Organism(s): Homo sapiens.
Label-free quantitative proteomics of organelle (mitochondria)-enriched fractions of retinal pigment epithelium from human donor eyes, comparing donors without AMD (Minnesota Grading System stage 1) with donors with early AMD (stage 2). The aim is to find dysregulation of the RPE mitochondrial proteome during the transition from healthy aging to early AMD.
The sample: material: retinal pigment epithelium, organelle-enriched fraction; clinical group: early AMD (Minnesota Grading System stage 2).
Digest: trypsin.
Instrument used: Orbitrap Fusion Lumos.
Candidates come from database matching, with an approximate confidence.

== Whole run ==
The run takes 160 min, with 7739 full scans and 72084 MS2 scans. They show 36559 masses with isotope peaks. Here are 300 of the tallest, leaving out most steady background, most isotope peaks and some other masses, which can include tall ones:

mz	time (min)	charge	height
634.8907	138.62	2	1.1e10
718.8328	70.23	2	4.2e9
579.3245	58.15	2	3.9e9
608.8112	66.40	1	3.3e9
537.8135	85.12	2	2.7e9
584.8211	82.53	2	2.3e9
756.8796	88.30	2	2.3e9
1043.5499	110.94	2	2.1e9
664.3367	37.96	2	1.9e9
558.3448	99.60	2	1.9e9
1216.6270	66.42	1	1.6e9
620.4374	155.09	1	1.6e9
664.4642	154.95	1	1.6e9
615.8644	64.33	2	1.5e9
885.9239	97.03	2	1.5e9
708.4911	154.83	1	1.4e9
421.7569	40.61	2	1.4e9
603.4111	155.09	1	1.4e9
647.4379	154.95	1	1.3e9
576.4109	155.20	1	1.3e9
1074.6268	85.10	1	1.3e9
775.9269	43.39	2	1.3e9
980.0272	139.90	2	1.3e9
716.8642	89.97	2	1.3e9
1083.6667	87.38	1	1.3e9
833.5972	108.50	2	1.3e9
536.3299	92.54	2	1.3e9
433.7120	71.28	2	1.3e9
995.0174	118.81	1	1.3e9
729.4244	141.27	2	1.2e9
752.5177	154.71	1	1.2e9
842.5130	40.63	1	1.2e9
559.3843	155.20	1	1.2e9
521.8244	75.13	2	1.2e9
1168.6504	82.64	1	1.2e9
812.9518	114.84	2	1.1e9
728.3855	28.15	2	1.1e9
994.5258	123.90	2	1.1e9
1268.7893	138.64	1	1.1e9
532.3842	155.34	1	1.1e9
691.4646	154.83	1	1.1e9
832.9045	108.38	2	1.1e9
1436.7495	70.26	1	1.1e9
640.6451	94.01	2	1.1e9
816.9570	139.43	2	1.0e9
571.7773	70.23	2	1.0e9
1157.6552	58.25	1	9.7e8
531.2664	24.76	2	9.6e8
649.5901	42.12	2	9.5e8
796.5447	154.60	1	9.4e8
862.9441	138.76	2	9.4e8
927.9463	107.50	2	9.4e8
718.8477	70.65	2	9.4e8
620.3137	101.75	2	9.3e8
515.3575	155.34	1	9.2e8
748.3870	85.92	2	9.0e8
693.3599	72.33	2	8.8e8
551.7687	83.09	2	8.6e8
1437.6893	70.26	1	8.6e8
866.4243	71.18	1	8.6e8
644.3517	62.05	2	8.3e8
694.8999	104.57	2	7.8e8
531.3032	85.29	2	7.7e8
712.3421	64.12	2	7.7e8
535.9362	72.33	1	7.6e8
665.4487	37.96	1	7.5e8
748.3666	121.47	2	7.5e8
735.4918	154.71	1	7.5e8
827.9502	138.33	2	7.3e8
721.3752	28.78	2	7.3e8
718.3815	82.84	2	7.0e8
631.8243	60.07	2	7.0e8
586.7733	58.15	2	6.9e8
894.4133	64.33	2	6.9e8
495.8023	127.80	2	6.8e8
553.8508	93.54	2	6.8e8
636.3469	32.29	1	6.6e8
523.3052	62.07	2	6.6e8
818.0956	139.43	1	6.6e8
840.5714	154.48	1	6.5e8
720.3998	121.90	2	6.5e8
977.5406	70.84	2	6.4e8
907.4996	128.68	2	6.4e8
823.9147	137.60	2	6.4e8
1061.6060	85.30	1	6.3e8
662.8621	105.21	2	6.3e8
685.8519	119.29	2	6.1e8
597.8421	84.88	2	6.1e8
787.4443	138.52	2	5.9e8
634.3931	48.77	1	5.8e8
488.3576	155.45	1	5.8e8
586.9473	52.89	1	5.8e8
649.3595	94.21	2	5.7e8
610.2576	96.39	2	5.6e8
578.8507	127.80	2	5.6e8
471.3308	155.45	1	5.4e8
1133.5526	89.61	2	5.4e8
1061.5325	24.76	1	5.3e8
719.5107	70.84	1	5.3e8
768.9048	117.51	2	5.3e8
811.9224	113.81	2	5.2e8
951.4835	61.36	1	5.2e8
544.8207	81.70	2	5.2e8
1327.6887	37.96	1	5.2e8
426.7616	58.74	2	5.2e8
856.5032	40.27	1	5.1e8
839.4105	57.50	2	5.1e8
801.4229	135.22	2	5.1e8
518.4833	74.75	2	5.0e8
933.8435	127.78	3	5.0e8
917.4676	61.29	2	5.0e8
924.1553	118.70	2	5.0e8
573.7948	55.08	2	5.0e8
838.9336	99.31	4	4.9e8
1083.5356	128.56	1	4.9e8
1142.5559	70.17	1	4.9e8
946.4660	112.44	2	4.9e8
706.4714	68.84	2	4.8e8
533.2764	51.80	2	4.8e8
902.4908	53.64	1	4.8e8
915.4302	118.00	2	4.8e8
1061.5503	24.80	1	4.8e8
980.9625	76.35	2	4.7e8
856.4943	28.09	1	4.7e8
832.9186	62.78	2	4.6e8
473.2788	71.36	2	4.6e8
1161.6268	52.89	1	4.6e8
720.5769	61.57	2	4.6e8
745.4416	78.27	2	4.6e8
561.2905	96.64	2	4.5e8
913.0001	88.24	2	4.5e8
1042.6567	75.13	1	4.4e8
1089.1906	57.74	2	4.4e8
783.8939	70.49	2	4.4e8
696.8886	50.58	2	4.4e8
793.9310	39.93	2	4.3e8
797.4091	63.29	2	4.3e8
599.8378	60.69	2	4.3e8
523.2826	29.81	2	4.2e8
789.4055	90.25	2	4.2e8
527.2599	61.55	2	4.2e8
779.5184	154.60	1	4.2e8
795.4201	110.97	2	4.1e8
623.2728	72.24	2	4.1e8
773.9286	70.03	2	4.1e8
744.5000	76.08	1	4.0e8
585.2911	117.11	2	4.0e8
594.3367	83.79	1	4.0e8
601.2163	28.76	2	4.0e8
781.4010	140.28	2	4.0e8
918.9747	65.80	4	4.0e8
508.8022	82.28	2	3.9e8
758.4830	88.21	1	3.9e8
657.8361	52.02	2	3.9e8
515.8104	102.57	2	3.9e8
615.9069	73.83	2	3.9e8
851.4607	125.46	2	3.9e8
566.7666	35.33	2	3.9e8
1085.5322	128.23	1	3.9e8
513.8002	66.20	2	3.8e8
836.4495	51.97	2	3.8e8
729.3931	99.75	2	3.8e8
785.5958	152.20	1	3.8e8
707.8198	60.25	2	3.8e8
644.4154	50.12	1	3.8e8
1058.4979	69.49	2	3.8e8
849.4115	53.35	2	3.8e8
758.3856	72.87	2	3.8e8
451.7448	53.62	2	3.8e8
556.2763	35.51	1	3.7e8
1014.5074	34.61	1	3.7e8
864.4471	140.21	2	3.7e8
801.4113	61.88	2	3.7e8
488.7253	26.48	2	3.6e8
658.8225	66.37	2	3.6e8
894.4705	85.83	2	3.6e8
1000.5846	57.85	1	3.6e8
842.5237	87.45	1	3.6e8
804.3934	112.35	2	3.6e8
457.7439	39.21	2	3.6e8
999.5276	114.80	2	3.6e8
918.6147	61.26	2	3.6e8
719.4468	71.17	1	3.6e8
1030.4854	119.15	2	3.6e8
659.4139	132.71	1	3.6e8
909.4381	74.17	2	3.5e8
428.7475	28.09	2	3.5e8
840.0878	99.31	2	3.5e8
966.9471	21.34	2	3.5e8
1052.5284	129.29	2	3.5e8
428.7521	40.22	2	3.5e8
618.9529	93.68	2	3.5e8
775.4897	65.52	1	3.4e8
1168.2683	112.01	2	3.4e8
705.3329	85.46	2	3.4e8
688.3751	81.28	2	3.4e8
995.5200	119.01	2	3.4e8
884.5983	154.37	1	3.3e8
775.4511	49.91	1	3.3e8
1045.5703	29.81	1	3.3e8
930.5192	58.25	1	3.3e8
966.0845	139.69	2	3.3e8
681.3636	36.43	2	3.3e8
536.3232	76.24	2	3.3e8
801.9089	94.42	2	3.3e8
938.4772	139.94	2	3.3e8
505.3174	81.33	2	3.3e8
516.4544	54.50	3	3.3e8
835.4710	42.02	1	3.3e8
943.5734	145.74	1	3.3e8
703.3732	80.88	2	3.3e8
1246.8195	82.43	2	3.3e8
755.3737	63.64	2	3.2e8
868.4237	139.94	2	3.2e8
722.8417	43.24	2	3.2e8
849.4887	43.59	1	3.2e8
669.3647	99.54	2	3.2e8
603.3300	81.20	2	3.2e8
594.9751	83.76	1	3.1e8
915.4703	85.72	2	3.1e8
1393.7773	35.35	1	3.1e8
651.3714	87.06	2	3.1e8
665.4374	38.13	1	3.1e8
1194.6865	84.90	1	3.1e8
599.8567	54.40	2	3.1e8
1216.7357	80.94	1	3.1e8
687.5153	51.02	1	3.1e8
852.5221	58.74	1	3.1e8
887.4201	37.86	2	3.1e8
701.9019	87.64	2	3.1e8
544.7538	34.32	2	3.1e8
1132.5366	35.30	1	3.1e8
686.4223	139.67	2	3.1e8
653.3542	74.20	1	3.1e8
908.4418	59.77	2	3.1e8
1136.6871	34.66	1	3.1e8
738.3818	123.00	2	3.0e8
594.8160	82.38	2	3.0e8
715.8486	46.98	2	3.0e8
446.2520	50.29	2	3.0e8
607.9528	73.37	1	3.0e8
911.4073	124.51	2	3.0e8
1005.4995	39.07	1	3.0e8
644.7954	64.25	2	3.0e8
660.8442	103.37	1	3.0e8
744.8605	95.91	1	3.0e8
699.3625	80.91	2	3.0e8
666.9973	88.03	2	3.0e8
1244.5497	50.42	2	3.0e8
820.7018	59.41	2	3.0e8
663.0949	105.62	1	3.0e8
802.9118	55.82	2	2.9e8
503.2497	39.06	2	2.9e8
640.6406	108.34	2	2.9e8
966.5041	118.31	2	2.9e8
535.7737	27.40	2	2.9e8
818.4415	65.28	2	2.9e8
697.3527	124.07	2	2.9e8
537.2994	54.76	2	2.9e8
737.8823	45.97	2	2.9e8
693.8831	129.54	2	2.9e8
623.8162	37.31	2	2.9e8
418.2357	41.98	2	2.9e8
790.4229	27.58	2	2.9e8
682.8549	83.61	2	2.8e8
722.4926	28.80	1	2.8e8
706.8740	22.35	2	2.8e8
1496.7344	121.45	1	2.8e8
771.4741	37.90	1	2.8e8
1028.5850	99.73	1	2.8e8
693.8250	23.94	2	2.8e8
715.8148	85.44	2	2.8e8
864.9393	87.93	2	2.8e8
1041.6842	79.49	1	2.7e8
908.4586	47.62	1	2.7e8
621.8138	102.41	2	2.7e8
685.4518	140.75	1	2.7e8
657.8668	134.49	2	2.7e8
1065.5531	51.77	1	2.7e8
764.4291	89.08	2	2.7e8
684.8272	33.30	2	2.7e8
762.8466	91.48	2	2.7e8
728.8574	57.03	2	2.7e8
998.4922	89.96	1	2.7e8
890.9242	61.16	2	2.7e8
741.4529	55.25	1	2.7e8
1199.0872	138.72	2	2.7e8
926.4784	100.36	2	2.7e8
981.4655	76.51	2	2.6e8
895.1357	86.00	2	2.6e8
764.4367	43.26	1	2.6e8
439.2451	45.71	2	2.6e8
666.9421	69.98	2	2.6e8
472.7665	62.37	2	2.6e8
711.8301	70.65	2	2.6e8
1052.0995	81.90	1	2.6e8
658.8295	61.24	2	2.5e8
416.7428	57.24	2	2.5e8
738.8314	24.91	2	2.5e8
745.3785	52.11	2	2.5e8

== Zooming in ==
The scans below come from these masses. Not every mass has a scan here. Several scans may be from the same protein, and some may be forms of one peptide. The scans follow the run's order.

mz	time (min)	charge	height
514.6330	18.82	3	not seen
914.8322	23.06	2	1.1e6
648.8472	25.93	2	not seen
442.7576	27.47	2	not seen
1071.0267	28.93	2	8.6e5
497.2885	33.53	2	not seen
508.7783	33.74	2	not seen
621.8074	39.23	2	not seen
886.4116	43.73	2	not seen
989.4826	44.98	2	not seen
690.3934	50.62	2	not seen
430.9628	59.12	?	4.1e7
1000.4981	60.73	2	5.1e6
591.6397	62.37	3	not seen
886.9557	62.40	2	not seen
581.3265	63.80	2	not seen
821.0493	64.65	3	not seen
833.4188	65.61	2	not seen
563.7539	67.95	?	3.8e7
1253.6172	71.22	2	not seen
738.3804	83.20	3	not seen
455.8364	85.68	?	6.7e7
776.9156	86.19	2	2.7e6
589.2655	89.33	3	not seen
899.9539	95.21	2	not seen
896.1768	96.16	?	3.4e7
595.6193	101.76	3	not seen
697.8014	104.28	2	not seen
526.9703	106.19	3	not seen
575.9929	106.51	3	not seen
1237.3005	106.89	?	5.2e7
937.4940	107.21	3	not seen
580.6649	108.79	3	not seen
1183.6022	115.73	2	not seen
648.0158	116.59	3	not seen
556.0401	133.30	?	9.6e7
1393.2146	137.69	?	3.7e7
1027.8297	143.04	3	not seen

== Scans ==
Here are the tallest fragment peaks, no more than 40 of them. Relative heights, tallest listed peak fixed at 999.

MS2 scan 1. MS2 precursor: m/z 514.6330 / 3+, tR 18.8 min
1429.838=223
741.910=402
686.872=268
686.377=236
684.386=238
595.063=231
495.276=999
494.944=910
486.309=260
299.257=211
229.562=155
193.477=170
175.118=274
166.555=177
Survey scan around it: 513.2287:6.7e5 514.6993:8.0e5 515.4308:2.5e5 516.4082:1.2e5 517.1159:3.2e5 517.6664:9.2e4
Ion assignments: no ion series assigned
Peptide: unknown

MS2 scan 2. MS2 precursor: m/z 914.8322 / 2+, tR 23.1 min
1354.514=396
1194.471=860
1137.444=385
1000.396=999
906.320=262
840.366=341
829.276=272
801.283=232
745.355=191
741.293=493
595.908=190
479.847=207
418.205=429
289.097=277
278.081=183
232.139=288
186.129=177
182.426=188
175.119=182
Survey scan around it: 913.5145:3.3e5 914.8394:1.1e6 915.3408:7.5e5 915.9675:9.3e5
Ion assignments:
| m/z | ion |
|---|---|
| 1000.396 | y8 |
| 1194.471 | y10 |
| 741.293 | y6 |
| 418.205 | y4 |
| 1354.514 | y11 |
| 1137.444 | y9 |
| 840.366 | y7 |
| 232.139 | y2 |
| 289.097 | int(C[Carbamidomethyl]Q) |
| 829.276 | b7 |
| 906.320 | p-17^2+ |
| 175.119 | y1 |
Peptide: GEC[Carbamidomethyl]QC[Carbamidomethyl]GHC[Carbamidomethyl]VC[Carbamidomethyl]YGEGR 99%

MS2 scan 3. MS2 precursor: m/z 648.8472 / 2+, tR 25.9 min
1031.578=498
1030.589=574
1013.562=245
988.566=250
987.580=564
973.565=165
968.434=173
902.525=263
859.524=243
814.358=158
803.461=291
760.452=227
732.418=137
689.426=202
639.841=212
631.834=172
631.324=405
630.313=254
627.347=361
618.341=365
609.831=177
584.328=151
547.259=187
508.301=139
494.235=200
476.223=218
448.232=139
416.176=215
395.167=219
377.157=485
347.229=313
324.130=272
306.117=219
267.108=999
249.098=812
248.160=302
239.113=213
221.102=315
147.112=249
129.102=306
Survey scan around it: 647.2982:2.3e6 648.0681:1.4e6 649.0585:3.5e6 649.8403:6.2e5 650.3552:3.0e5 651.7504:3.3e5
Ion assignments:
| m/z | ion |
|---|---|
| 377.157 | b4-18 |
| 129.102 | y1-18 |
| 803.461 | y7 |
| 324.130 | b3 |
| 902.525 | y8 |
| 147.112 | y1 |
| 306.117 | b3-18 |
| 395.167 | b4 |
| 639.841 | p-18^2+ |
| 494.235 | b5 |
| 973.565 | y9 |
Peptide: GHEAVESLQAKK 85%; or GEHAVESLQAKK 5%

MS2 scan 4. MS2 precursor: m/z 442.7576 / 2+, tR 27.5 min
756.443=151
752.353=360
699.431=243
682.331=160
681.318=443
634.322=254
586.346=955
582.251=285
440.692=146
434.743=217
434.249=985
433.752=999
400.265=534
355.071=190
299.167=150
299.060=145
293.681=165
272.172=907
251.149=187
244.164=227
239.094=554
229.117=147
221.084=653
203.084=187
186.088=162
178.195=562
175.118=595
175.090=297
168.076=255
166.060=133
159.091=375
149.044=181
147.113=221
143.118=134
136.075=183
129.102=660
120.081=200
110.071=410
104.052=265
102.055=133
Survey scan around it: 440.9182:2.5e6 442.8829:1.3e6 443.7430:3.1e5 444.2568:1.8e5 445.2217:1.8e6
Ion assignments:
| m/z | ion |
|---|---|
| 433.752 | p-18^2+ |
| 434.249 | p-17^2+ |
| 586.346 | y4 |
| 272.172 | y2 |
| 175.118 | y1 |
| 400.265 | y3 |
| 159.091 | immonium W |
| 168.076 | b2-18 |
| 699.431 | y5 |
| 293.681 | y4^2+ |
| 186.088 | b2 |
| 756.443 | y6 |
| 299.167 | b3 |
Peptide: QGIWKPR 99%

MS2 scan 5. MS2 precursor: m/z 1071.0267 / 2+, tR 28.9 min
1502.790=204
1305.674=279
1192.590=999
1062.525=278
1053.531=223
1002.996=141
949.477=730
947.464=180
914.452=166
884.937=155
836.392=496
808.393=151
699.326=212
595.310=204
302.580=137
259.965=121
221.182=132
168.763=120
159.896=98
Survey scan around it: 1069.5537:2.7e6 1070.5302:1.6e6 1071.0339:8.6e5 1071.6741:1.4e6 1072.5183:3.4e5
Ion assignments:
| m/z | ion |
|---|---|
| 1192.590 | y10 |
| 949.477 | b8 |
| 836.392 | b7 |
| 1305.674 | y11 |
| 1062.525 | p-17^2+ |
| 699.326 | b6 |
| 595.310 | y5 |
| 914.452 | y15^2+ |
| 808.393 | a7 |
Peptide: VVDQEQHLPEKQDTFAEK 90%

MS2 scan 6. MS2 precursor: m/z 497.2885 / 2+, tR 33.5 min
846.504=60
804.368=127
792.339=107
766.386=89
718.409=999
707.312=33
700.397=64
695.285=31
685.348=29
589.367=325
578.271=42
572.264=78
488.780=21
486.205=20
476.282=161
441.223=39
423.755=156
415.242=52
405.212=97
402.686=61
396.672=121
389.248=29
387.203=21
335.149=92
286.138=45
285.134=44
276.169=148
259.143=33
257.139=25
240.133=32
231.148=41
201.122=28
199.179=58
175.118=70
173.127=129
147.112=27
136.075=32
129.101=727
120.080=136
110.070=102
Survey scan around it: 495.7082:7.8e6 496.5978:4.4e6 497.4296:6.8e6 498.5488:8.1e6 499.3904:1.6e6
Ion assignments:
| m/z | ion |
|---|---|
| 718.409 | y6 |
| 589.367 | y5 |
| 476.282 | y4 |
| 423.755 | y7^2+ |
| 276.169 | b2 |
| 120.080 | immonium F |
| 173.127 | int(LS-28) |
| 405.212 | b3 |
| 175.118 | y1 |
| 700.397 | y6-18 |
| 846.504 | y7 |
| 415.242 | y7-17^2+ |
| 259.143 | b2-17 |
| 389.248 | y3 |
| 201.122 | int(LS) |
| 387.203 | b3-18 |
| 488.780 | p-17^2+ |
Peptide: FKELSTLR 99%

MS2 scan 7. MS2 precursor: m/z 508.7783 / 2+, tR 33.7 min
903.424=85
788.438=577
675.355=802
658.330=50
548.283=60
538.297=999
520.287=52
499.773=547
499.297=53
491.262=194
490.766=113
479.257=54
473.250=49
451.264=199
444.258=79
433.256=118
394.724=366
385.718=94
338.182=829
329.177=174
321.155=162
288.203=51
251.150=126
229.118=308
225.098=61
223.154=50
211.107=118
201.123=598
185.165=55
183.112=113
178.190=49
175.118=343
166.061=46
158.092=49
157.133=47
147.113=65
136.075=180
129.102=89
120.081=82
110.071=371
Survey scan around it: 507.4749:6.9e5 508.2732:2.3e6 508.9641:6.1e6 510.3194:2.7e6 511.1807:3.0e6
Ion assignments:
| m/z | ion |
|---|---|
| 538.297 | y4 |
| 338.182 | y5^2+ |
| 675.355 | y5 |
| 201.123 | a2 |
| 788.438 | y6 |
| 499.773 | p-18^2+ |
| 110.071 | immonium H |
| 394.724 | y6^2+ |
| 175.118 | y1 |
| 229.118 | b2 |
| 451.264 | y3 |
| 136.075 | immonium Y |
| 329.177 | y5-18^2+ |
| 251.150 | int(LH) |
| 433.256 | y3-18 |
| 211.107 | b2-18 |
| 385.718 | y6-18^2+ |
| 444.258 | y7^2+ |
| 225.098 | int(HS) |
| 548.283 | b5-18 |
| 479.257 | b4 |
| 520.287 | y4-18 |
| 288.203 | y2 |
| 223.154 | int(LH-28) |
| 658.330 | y5-17 |
| 158.092 | y1-17 |
Peptide: EVLHSYLR 99%

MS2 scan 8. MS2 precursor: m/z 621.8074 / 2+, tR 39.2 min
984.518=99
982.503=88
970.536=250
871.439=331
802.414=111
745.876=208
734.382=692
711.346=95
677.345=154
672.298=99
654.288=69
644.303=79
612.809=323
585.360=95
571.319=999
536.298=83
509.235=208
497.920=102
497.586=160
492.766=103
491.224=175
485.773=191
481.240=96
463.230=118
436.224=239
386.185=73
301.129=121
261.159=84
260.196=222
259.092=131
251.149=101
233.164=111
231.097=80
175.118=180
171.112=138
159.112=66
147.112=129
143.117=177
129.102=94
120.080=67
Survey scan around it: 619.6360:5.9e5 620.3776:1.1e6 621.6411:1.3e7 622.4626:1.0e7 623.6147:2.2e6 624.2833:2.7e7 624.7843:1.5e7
Ion assignments:
| m/z | ion |
|---|---|
| 571.319 | y5 |
| 734.382 | y6 |
| 871.439 | y7 |
| 612.809 | p-18^2+ |
| 436.224 | y7^2+ |
| 509.235 | b4 |
| 175.118 | y1 |
| 143.117 | int(LG-28) |
| 491.224 | b4-18 |
| 171.112 | int(LG) |
| 259.092 | b2 |
| 301.129 | int(HY) |
| 492.766 | y8^2+ |
| 251.149 | int(LH) |
| 672.298 | b5 |
| 984.518 | y8 |
| 481.240 | a4 |
| 231.097 | a2 |
| 644.303 | a5 |
| 654.288 | b5-18 |
Peptide: EELHYPLGER 99%

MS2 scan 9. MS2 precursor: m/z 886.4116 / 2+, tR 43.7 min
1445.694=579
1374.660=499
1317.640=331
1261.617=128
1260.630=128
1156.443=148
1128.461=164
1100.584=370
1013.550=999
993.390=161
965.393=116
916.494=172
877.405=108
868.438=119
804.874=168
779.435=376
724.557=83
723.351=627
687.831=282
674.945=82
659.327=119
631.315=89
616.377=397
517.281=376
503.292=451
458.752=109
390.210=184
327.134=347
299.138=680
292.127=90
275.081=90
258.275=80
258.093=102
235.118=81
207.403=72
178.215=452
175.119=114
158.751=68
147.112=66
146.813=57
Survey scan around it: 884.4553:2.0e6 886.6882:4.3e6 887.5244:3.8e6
Ion assignments:
| m/z | ion |
|---|---|
| 1013.550 | y8 |
| 299.138 | a2 |
| 723.351 | y13^2+ |
| 1445.694 | y13 |
| 1374.660 | y12 |
| 503.292 | y4 |
| 616.377 | y5 |
| 779.435 | y6 |
| 1100.584 | y9 |
| 327.134 | b2 |
| 1317.640 | y11 |
| 687.831 | y12^2+ |
| 390.210 | y3 |
| 916.494 | y7 |
| 804.874 | y14^2+ |
| 1128.461 | a10 |
| 993.390 | b9 |
| 1156.443 | b10 |
| 1260.630 | y10 |
| 659.327 | y11^2+ |
| 965.393 | a9 |
| 175.119 | y1 |
| 458.752 | y7^2+ |
| 877.405 | p-18^2+ |
| 292.127 | int(YAG) |
| 275.081 | int(GGC[Carbamidomethyl]) |
| 235.118 | int(PH) |
Peptide: YYAGGC[Carbamidomethyl]SPHYILNTR 99%

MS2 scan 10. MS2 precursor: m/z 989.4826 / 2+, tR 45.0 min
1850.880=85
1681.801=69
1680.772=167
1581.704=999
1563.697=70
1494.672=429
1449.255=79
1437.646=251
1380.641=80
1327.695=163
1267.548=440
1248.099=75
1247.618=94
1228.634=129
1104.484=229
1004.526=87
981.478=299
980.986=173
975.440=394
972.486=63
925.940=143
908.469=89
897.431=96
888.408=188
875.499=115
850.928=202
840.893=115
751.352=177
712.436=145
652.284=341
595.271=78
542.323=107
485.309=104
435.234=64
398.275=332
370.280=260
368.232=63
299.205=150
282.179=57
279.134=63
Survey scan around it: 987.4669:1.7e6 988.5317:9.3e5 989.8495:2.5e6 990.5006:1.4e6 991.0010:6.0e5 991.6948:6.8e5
Ion assignments: no ion series assigned
Peptide: no confident match

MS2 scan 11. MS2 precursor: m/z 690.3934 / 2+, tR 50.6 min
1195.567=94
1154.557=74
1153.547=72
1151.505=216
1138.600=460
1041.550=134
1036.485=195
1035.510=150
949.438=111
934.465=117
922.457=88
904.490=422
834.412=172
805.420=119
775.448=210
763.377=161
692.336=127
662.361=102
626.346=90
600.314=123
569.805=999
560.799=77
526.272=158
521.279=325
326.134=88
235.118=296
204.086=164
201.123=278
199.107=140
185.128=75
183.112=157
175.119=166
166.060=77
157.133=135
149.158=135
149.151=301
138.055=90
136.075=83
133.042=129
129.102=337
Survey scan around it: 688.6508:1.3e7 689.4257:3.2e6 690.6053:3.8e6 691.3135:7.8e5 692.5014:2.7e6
Ion assignments:
| m/z | ion |
|---|---|
| 569.805 | y9^2+ |
| 1138.600 | y9 |
| 904.490 | y7 |
| 521.279 | y8^2+ |
| 235.118 | int(PH) |
| 775.448 | y6 |
| 175.119 | y1 |
| 1041.550 | y8 |
| 133.042 | immonium C(cam) |
| 662.361 | y5 |
| 626.346 | y10^2+ |
| 560.799 | y9-18^2+ |
Peptide: KLPHELC[Carbamidomethyl]TLIR 99%
Likely also present: AIC[Carbamidomethyl]TEIANC[Carbamidomethyl]SLK (2+), giving b2 185.128, y6 692.336, y7 805.420, y8 934.465, y9 1035.510

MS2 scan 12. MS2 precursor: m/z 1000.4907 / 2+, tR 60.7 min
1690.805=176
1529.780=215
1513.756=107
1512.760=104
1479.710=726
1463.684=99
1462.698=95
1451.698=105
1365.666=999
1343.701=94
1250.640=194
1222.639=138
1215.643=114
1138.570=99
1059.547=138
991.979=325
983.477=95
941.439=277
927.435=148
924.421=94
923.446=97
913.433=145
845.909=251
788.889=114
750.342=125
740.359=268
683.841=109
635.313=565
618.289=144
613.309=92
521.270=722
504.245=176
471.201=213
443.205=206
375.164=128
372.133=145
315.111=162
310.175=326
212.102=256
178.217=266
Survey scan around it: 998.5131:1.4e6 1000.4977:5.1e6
Ion assignments:
| m/z | ion |
|---|---|
| 1365.666 | b12 |
| 1479.710 | b13 |
| 521.270 | y4 |
| 635.313 | y5 |
| 310.175 | y2 |
| 991.979 | p-17^2+ |
| 941.439 | b8 |
| 740.359 | b13^2+ |
| 212.102 | int(NP) |
| 845.909 | b15^2+ |
| 1529.780 | y12 |
| 471.201 | b5 |
| 443.205 | a5 |
| 1250.640 | b11 |
| 504.245 | y4-17 |
| 1690.805 | b15 |
| 315.111 | b3 |
| 927.435 | b16^2+ |
| 372.133 | b4 |
| 618.289 | y5-17 |
| 1059.547 | y9 |
| 1222.639 | a11 |
| 375.164 | int(PNY) |
| 750.342 | y6 |
| 788.889 | b14^2+ |
| 1215.643 | y10 |
| 1513.756 | y12-17 isotope |
| 1512.760 | y12-17 |
| 923.446 | y15^2+ |
| 1343.701 | y11 |
Peptide: PGC[Carbamidomethyl]GVWQRPVIDNPNYK 99%

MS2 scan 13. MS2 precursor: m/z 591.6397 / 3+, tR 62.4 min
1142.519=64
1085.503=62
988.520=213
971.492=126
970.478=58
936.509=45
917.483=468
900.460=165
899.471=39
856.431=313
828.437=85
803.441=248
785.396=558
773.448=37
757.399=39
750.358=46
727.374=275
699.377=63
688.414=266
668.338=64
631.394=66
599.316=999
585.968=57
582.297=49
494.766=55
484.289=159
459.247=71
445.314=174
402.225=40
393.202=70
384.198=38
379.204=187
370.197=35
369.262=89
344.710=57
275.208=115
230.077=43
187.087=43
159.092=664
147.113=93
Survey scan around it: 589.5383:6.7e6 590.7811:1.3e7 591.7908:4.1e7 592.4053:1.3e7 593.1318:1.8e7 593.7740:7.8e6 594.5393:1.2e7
Ion assignments:
| m/z | ion |
|---|---|
| 599.316 | b5 |
| 159.092 | immonium W |
| 785.396 | b6 |
| 917.483 | y8 |
| 856.431 | b7 |
| 688.414 | y6 |
| 803.441 | y7 |
| 988.520 | y9 |
| 445.314 | y4 |
| 900.460 | y8-17 |
| 484.289 | b4 |
| 971.492 | y9-17 |
| 275.208 | y2 |
| 147.113 | y1 |
| 369.262 | b3 |
| 828.437 | a7 |
| 459.247 | y8^2+ |
| 393.202 | b6^2+ |
| 631.394 | y5 |
| 1142.519 | b10 |
| 1085.503 | b9 |
| 970.478 | b8 |
| 585.968 | p-17^3+ |
| 344.710 | y6^2+ |
| 494.766 | y9^2+ |
| 230.077 | int(ND) |
| 402.225 | y7^2+ |
| 757.399 | a6 |
| 899.471 | y8-18 |
| 384.198 | b6-18^2+ |
Peptide: RIVDDWANDGWGLKK 99%

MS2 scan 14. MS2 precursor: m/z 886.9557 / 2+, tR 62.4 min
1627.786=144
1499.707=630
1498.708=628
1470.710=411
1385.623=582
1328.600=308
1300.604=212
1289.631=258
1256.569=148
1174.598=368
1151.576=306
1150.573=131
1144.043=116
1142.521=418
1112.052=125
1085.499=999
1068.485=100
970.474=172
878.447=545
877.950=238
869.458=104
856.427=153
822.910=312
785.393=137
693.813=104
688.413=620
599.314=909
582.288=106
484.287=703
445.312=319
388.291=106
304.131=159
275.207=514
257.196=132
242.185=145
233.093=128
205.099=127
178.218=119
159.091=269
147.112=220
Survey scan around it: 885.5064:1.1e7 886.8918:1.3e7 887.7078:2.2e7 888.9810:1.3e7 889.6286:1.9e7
Same neutral mass as scan 13, at another charge and at about the same time. Shared peaks include that scan's b7, b8, b9, b10, y1, y2, y4 and y6.
Ion assignments:
| m/z | ion |
|---|---|
| 1085.499 | b9 |
| 599.314 | b5 |
| 484.287 | b4 |
| 1499.707 | b13 isotope |
| 1498.708 | b13 |
| 688.413 | y6 |
| 1385.623 | b12 |
| 878.447 | p-17^2+ |
| 275.207 | y2 |
| 1142.521 | b10 |
| 1470.710 | a13 |
| 1174.598 | y10 |
| 445.312 | y4 |
| 1328.600 | b11 |
| 159.091 | immonium W |
| 1289.631 | y11 |
| 877.950 | p-18^2+ |
| 147.112 | y1 |
| 1300.604 | a11 |
| 970.474 | b8 |
| 856.427 | b7 |
| 242.185 | int(LK) |
| 785.393 | b6 |
| 257.196 | y2-18 |
| 582.288 | b5-17 |
| 388.291 | y3 |
Peptide: RIVDDWANDGWGLKK 99%

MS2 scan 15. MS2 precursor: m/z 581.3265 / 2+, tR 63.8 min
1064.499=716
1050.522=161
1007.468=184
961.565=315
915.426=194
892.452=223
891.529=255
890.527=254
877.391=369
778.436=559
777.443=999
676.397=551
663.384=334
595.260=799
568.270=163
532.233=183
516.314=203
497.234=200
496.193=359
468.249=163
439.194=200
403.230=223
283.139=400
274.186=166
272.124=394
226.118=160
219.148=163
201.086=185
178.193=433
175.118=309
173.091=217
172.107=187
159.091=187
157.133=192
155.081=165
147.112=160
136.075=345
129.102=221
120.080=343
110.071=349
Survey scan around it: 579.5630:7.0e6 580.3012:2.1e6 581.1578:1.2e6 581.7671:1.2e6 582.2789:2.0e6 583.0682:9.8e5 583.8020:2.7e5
Ion assignments:
| m/z | ion |
|---|---|
| 777.443 | y7 |
| 676.397 | y6 |
| 272.124 | b3 |
| 961.565 | y9 |
| 175.118 | y1 |
| 891.529 | y8 isotope |
| 890.527 | y8 |
| 173.091 | a2 |
| 201.086 | b2 |
| 468.249 | b5-18 |
Peptide: EAALTSTISLR 99%

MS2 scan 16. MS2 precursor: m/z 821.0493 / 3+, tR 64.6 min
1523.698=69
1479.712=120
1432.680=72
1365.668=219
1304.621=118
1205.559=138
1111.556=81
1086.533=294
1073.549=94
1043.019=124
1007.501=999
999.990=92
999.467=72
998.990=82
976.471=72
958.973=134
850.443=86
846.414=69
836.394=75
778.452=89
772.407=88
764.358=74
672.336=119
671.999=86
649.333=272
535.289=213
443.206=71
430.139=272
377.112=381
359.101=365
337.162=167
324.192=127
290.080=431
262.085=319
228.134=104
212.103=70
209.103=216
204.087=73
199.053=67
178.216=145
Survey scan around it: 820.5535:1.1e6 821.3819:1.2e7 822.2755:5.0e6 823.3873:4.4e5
Ion assignments: no ion series assigned
Peptide: no reliable match

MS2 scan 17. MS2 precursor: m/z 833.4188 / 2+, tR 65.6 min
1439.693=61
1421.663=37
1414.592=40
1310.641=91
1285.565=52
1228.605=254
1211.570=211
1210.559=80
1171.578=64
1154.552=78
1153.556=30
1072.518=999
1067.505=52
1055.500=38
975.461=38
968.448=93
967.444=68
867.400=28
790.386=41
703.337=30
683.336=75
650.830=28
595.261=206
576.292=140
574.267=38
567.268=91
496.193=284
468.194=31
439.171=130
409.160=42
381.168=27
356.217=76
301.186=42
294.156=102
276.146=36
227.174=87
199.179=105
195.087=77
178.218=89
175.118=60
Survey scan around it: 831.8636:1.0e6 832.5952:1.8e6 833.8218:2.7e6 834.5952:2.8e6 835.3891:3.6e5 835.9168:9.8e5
Ion assignments:
| m/z | ion |
|---|---|
| 1211.570 | y11 |
| 199.179 | a2 |
| 968.448 | y8 |
| 1310.641 | y12 |
| 227.174 | b2 |
| 1154.552 | y10 |
| 356.217 | b3 |
| 1439.693 | y13 |
| 175.118 | y1 |
| 1067.505 | y9 |
| 1421.663 | y13-18 |
| 867.400 | y7 |
Peptide: LLEVGSVTYQ[Deamidated]EEAAR 85%; or anything else 15%

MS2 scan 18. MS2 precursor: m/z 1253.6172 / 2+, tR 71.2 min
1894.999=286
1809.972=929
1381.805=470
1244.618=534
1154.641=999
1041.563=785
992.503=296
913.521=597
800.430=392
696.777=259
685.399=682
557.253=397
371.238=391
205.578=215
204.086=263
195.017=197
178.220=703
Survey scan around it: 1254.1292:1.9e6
Ion assignments:
| m/z | ion |
|---|---|
| 1154.641 | y10 |
| 1809.972 | y16 |
| 1041.563 | y9 |
| 685.399 | y6 |
| 913.521 | y8 |
| 1244.618 | p-18^2+ |
| 1381.805 | y12 |
| 557.253 | int(PSEDK) |
| 800.430 | y7 |
| 371.238 | y3 |
| 992.503 | y18^2+ |
Peptide: EYTESSPSEDKVIQLDTNVPVR 90%

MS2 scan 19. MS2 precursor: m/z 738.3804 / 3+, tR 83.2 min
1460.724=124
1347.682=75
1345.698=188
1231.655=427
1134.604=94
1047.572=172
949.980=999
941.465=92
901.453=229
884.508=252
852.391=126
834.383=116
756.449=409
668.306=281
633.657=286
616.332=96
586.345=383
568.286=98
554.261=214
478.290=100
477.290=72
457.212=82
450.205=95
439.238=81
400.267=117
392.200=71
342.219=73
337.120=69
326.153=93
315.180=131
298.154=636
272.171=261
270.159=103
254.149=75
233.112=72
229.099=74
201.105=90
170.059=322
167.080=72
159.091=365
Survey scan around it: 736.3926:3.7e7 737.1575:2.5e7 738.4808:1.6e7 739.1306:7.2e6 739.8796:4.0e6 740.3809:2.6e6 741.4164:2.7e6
Against scan 4, the neutral mass is about 1328.62 Da heavier. The peaks in common include that scan's y2, y3, y4 and y6.
Ion assignments:
| m/z | ion |
|---|---|
| 949.980 | y16^2+ |
| 298.154 | b2-17 |
| 1231.655 | y10 |
| 756.449 | y6 |
| 586.345 | y4 |
| 159.091 | immonium W |
| 633.657 | y16^3+ |
| 668.306 | int(PPMIDN) |
| 272.171 | y2 |
| 884.508 | y7 |
| 901.453 | y15^2+ |
| 554.261 | int(PPMID) |
| 1345.698 | y11 |
| 1047.572 | y8 |
| 315.180 | b2 |
| 1460.724 | y12 |
| 400.267 | y3 |
| 616.332 | y10^2+ |
| 1134.604 | y9 |
| 326.153 | int(PPM) |
| 941.465 | y16-17^2+ |
| 201.105 | int(PM-28) |
| 457.212 | int(PMID) |
| 439.238 | int(PPMI) |
| 229.099 | int(PM) |
Peptide: WKPPMIDNPSYQGIWKPR 99%

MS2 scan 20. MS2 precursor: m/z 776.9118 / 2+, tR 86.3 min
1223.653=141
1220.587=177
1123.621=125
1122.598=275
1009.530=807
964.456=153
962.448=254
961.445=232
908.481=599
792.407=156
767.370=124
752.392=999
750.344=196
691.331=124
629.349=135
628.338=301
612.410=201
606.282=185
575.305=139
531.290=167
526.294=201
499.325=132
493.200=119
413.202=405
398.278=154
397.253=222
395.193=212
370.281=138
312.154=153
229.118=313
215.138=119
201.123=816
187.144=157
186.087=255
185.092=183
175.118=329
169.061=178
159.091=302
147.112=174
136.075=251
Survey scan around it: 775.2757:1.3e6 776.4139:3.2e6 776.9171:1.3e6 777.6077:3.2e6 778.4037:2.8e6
Ion assignments:
| m/z | ion |
|---|---|
| 752.392 | y6 |
| 201.123 | a2 |
| 1009.530 | y9 |
| 908.481 | y8 |
| 413.202 | b4-18 |
| 229.118 | b2 |
| 1122.598 | y10 |
| 397.253 | y3 |
| 526.294 | y4 |
| 606.282 | int(PEEHI) |
| 147.112 | y1 |
| 187.144 | int(IT-28) |
| 312.154 | b3-18 |
| 1223.653 | y11 |
| 215.138 | int(IT) |
| 493.200 | int(PEEH) |
Peptide: DITTLTGVPEEHIK 99%

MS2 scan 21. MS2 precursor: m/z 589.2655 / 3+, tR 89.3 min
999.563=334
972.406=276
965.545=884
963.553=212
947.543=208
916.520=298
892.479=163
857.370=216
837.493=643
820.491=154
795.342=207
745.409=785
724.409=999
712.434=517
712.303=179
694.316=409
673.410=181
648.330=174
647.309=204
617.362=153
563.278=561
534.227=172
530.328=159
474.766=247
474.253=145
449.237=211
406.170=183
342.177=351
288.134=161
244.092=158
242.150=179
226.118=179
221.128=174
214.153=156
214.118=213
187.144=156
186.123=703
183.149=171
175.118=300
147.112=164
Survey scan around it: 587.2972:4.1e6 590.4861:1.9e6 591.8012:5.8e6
Ion assignments:
| m/z | ion |
|---|---|
| 563.278 | y5 |
| 694.316 | y6 |
| 972.406 | y8 |
| 857.370 | y7 |
| 449.237 | y4 |
| 647.309 | b5 |
| 406.170 | b3 |
| 534.227 | b4 |
| 147.112 | y1 |
Peptide: NYQQLFDYMNSQSK 99%

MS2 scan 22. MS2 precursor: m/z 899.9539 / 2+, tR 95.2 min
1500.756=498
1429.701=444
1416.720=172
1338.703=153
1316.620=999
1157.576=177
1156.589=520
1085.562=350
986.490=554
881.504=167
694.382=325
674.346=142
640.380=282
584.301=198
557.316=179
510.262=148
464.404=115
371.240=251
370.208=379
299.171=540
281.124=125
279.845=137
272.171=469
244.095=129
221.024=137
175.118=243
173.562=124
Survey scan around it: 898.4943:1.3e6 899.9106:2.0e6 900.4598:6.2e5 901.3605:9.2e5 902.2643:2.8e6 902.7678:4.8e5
Ion assignments:
| m/z | ion |
|---|---|
| 1316.620 | y10 |
| 986.490 | y7 |
| 299.171 | b3 |
| 1156.589 | y9 |
| 1500.756 | y12 |
| 272.171 | y2 |
| 1429.701 | y11 |
| 370.208 | b4 |
| 1085.562 | y8 |
| 694.382 | y5 |
| 371.240 | y3 |
| 175.118 | y1 |
| 557.316 | y4 |
Peptide: AVQALC[Carbamidomethyl]AVYEHWVPR 99%

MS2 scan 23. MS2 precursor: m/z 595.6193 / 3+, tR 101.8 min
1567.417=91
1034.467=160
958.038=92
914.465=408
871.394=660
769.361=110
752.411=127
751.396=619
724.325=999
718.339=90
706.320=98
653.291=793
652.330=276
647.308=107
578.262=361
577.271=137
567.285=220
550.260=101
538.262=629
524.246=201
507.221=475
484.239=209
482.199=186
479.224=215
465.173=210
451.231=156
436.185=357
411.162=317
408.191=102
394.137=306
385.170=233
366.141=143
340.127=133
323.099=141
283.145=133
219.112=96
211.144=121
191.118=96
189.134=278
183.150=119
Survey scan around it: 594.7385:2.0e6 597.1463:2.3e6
Ion assignments:
| m/z | ion |
|---|---|
| 724.325 | y6 |
| 653.291 | y5 |
| 871.394 | y7 |
| 538.262 | y4 |
| 751.396 | b8 |
| 914.465 | b9 |
| 189.134 | y1 |
| 652.330 | b7 |
| 385.170 | int(PTGE) |
| 484.239 | int(PTGEV) |
| 1034.467 | y8 |
| 451.231 | y3 |
| 647.308 | int(PTGEVY) |
| 706.320 | y6-18 |
| 219.112 | int(FA) |
| 191.118 | int(FA-28) |
Peptide: APVPTGEVYFADSFDR[Methyl] 70%; or APVPTGEVYFADSFD[Methyl]R 20%

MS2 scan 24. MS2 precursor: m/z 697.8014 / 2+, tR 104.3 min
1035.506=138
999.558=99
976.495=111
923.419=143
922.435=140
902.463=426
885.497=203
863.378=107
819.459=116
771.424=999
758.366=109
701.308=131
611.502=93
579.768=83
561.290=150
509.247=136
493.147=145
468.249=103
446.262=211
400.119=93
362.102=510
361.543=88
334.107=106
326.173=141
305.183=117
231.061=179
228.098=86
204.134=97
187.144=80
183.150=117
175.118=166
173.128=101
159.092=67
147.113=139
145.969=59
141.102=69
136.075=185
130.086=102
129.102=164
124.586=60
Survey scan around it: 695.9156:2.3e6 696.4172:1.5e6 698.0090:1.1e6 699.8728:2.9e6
Ion assignments:
| m/z | ion |
|---|---|
| 771.424 | y7 |
| 362.102 | b3 |
| 902.463 | y8 |
| 446.262 | y4 |
| 231.061 | b2 |
| 129.102 | y1-18 |
| 561.290 | y5 |
| 493.147 | b4 |
| 326.173 | int(PID) |
| 147.113 | y1 |
| 334.107 | a3 |
| 130.086 | y1-17 |
Peptide: DDMMMPIDLGEK 99%

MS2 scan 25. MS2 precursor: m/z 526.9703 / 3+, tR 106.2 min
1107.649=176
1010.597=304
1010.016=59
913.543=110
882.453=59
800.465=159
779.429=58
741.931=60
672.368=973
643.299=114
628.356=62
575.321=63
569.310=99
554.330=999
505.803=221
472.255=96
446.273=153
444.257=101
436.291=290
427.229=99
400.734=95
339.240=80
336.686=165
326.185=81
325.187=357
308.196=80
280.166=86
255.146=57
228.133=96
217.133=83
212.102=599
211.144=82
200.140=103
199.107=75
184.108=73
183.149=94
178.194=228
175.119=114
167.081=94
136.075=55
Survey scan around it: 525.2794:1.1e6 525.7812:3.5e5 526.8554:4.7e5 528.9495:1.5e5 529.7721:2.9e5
Ion assignments:
| m/z | ion |
|---|---|
| 554.330 | y10^2+ |
| 672.368 | y6 |
| 212.102 | b2 |
| 325.187 | b3 |
| 1010.597 | y9 |
| 436.291 | int(PPLK) |
| 505.803 | y9^2+ |
| 1107.649 | y10 |
| 336.686 | y6^2+ |
| 800.465 | y7 |
| 446.273 | y4 |
| 175.119 | y1 |
| 913.543 | y8 |
| 200.140 | int(NL-28) |
| 444.257 | a4 |
| 569.310 | b5 |
| 472.255 | b4 |
| 228.133 | int(NL) |
| 400.734 | y7^2+ |
| 183.149 | int(PL-28) |
| 211.144 | int(PL) |
| 308.196 | int(PPL) |
| 339.240 | int(PLK) |
| 184.108 | a2 |
| 575.321 | y5 |
Peptide: PNLFPPLKPETVAR 99%

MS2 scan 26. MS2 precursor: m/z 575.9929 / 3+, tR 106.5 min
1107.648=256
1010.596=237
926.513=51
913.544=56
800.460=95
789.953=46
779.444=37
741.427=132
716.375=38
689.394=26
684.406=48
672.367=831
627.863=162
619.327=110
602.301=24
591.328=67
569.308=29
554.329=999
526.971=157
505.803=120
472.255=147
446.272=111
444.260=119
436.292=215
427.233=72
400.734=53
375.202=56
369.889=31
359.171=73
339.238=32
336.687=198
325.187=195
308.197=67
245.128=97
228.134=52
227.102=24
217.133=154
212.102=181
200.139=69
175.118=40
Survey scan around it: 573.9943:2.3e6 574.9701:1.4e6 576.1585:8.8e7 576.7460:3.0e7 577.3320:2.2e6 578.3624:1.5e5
Relative to scan 25, this peptide measures about 147.07 Da heavier. Shared peaks include scan 25's y6^2+, y7, y7^2+, y8, y9, y9^2+, y10 and y10^2+. Shifted by that mass: that scan's b2 to 359.171 (b3 here), b3 to 472.255 (b4 here), b4 to 619.327 (b5 here), b5 to 716.375 (b6 here).
Ion assignments:
| m/z | ion |
|---|---|
| 554.329 | y10^2+ |
| 672.367 | y6 |
| 1107.648 | y10 |
| 1010.596 | y9 |
| 436.292 | int(PPLK) |
| 336.687 | y6^2+ |
| 325.187 | int(PNL) |
| 212.102 | int(PN) |
| 627.863 | y11^2+ |
| 526.971 | y14^3+ |
| 217.133 | a2 |
| 472.255 | b4 |
| 741.427 | y13^2+ |
| 505.803 | y9^2+ |
| 444.260 | a4 |
| 446.272 | y4 |
| 619.327 | b5 |
| 245.128 | b2 |
| 800.460 | y7 |
| 359.171 | b3 |
| 200.139 | int(NL-28) |
| 591.328 | a5 |
| 308.197 | int(PPL) |
| 913.544 | y8 |
| 375.202 | int(NLF) |
| 400.734 | y7^2+ |
| 228.134 | int(NL) |
| 926.513 | b8 |
| 684.406 | y12^2+ |
| 789.953 | y14^2+ |
| 175.118 | y1 |
| 716.375 | b6 |
| 339.238 | int(PLK) |
| 569.308 | int(PNLFP) |
| 602.301 | b5-17 |
| 227.102 | int(PE) |
Peptide: FPNLFPPLKPETVAR 99%

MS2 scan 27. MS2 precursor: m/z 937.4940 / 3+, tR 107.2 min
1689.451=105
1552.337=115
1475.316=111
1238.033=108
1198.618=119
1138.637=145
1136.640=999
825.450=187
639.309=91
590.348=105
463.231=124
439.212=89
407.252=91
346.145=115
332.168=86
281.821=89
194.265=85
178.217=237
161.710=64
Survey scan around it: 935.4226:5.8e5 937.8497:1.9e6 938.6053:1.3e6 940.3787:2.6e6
Ion assignments:
| m/z | ion |
|---|---|
| 1136.640 | y11 |
| 825.450 | y8 |
| 463.231 | b4 |
| 346.145 | b3-18 |
| 639.309 | b12^2+ |
Peptide: EPHVQPVAGTNFFHIPLTPASAPQVR 60%; or anything else 40%

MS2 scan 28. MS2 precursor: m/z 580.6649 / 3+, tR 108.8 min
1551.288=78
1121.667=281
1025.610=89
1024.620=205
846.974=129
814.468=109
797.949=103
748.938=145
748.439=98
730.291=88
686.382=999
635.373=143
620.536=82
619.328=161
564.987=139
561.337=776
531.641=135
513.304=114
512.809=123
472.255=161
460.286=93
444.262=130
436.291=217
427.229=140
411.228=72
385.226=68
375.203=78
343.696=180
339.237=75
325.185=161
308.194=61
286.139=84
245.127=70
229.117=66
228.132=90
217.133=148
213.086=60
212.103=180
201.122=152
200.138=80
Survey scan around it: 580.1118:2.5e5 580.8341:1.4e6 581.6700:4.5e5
Compared with scan 26, the neutral mass is about 14.02 Da heavier. Shared peaks include that scan's b2, b4 and b5. Moved by the same mass, divided by the ion's charge: scan 26's y4 to 460.286, y6 to 686.382, y6^2+ to 343.696, y7 to 814.468, y9 to 1024.620.
Ion assignments:
| m/z | ion |
|---|---|
| 686.382 | y6 |
| 561.337 | y10^2+ |
| 1121.667 | y10 |
| 436.291 | int(PPLK) |
| 1024.620 | y9 |
| 343.696 | y6^2+ |
| 212.103 | int(PN) |
| 619.328 | b5 |
| 325.185 | int(PNL) |
| 472.255 | b4 |
| 201.122 | int(TV) |
| 217.133 | a2 |
| 748.938 | y13^2+ isotope |
| 531.641 | y14^3+ |
| 444.262 | a4 |
| 512.809 | y9^2+ |
| 814.468 | y7 |
| 748.439 | y13^2+ |
| 460.286 | y4 |
| 228.132 | int(NL) |
| 200.138 | int(NL-28) |
| 375.203 | int(NLF) |
| 339.237 | int(PLK) |
| 245.127 | b2 |
| 308.194 | int(PPL) |
Peptide: FPNLFPPLKPETVAR[Methyl] 75%; or FPNLFPPLKPE[Methyl]TVAR 10%; or anything else 15%

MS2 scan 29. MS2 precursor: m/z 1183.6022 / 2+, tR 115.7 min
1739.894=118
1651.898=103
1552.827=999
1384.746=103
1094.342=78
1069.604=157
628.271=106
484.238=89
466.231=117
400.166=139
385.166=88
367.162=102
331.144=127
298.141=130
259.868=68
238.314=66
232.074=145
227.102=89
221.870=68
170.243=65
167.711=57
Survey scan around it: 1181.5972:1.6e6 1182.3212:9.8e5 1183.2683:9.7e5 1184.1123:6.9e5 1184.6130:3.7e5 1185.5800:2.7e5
Ion assignments:
| m/z | ion |
|---|---|
| 1552.827 | y15 |
| 1069.604 | y10 |
| 232.074 | b2 |
| 298.141 | int(PEA) |
| 331.144 | b3 |
| 628.271 | b6 |
| 1384.746 | y13 |
| 1651.898 | y16 |
| 484.238 | int(PEASV) |
| 227.102 | int(PE) |
Peptide: C[Carbamidomethyl]AVPEASVPASVEPVEQLGSALR 90%

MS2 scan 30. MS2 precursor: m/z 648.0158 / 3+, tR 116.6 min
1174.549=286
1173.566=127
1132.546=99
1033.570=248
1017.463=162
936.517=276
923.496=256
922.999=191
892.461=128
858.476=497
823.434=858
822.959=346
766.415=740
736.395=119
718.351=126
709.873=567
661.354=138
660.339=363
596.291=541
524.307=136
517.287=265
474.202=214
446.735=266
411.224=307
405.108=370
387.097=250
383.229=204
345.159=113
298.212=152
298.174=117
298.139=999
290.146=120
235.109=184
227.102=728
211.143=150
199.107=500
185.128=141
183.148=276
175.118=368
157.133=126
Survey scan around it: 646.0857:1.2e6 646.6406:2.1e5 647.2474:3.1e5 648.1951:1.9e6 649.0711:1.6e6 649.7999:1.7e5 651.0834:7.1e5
Ion assignments:
| m/z | ion |
|---|---|
| 298.139 | b3 |
| 766.415 | y13^2+ |
| 227.102 | b2 |
| 709.873 | y12^2+ |
| 596.291 | y10^2+ |
| 199.107 | a2 |
| 858.476 | y15^2+ |
| 175.118 | y1 |
| 660.339 | y11^2+ |
| 822.959 | y14^2+ |
| 411.224 | b4 |
| 1174.549 | y10-17 |
| 446.735 | y7^2+ |
| 517.287 | b10-17^2+ |
| 923.496 | y16^2+ isotope |
| 383.229 | a4 |
| 922.999 | y16^2+ |
| 298.212 | int(AII) |
| 185.128 | int(AI) |
| 524.307 | b5 |
| 892.461 | y7 |
| 1173.566 | y10-18 |
| 157.133 | int(AI-28) |
| 290.146 | y2 |
Peptide: PEAIIVKPSDIFGREDR 99%

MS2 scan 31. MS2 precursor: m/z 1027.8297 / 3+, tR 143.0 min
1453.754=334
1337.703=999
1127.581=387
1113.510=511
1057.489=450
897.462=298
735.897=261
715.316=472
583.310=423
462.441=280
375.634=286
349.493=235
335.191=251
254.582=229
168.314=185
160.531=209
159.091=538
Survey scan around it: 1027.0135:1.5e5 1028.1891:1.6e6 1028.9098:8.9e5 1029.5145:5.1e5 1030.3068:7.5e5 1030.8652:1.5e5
Ion assignments:
| m/z | ion |
|---|---|
| 1337.703 | y12 |
| 159.091 | immonium W |
| 1113.510 | b9 |
| 715.316 | b5 |
| 583.310 | y5 |
| 1127.581 | y10 |
| 335.191 | y3 |
Peptide: ERWENPLMGWASTADPLSNMVLTFSTK 60%; or anything else 40%

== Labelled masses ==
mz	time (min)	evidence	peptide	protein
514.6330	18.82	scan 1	no label	-
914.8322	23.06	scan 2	GEC[Carbamidomethyl]QC[Carbamidomethyl]GHC[Carbamidomethyl]VC[Carbamidomethyl]YGEGR	ITGB4
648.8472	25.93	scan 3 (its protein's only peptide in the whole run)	GHEAVESLQAKK	BLTP3A (rests on one peptide)
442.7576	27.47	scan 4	QGIWKPR	CANX
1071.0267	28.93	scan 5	VVDQEQHLPEKQDTFAEK	VPS13A
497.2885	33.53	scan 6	FKELSTLR	SPTAN1
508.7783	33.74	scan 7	EVLHSYLR	PMPCA
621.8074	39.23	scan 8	EELHYPLGER	RCN2
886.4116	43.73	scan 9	YYAGGC[Carbamidomethyl]SPHYILNTR	C8B
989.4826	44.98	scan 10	no label	-
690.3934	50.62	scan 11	KLPHELC[Carbamidomethyl]TLIR	PMPCA
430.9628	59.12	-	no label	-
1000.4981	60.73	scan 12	PGC[Carbamidomethyl]GVWQRPVIDNPNYK	CANX
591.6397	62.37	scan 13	RIVDDWANDGWGLKK	CANX
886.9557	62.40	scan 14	RIVDDWANDGWGLKK	CANX
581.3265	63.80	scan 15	EAALTSTISLR	CNGB1
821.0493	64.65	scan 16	no label	-
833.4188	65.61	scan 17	LLEVGSVTYQ[Deamidated]EEAAR	ARHGEF37
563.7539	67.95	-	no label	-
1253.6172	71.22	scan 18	EYTESSPSEDKVIQLDTNVPVR	VPS13A
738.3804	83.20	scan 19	WKPPMIDNPSYQGIWKPR	CANX
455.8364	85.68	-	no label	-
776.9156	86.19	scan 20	DITTLTGVPEEHIK	NDUFS4
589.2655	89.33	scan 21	NYQQLFDYMNSQSK	MAN2A1
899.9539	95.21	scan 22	AVQALC[Carbamidomethyl]AVYEHWVPR	UGDH
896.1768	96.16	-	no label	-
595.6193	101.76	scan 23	APVPTGEVYFADSFDR[Methyl] (site uncertain)	CANX
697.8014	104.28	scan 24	DDMMMPIDLGEK	VPS13A
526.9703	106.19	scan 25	PNLFPPLKPETVAR	DHRS3
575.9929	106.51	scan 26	FPNLFPPLKPETVAR	DHRS3
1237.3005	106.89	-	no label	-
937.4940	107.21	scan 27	EPHVQPVAGTNFFHIPLTPASAPQVR (uncertain)	KLHDC7A, if the peptide is right
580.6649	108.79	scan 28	FPNLFPPLKPETVAR[Methyl] (site uncertain)	DHRS3
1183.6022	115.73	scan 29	C[Carbamidomethyl]AVPEASVPASVEPVEQLGSALR	SHISA5
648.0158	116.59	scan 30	PEAIIVKPSDIFGREDR	NDUFA9
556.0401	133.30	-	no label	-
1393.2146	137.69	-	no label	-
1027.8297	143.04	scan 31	ERWENPLMGWASTADPLSNMVLTFSTK (uncertain)	NDUFS4, if the peptide is right

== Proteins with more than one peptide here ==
- Scans 4, 12, 13, 14, 19 and 23: 5 peptides of Calnexin (CANX, P27824). These scans cover residues 62-77, 364-380, 383-400 and 445-459 of its 592 residues.
- Scans 5, 18 and 24: 3 peptides of Intermembrane lipid transfer protein VPS13A (VPS13A, Q96RL7). These scans cover residues 125-142, 2473-2484 and 2583-2604 of its 3174 residues.
- Scans 7 and 11: 2 peptides of Mitochondrial-processing peptidase subunit alpha (PMPCA, Q10713). These scans cover residues 236-243 and 460-470 of its 525 residues.
- Scans 25, 26 and 28: 2 peptides of Short-chain dehydrogenase/reductase 3 (DHRS3, O75911). These scans cover residues 234-248 of its 302 residues.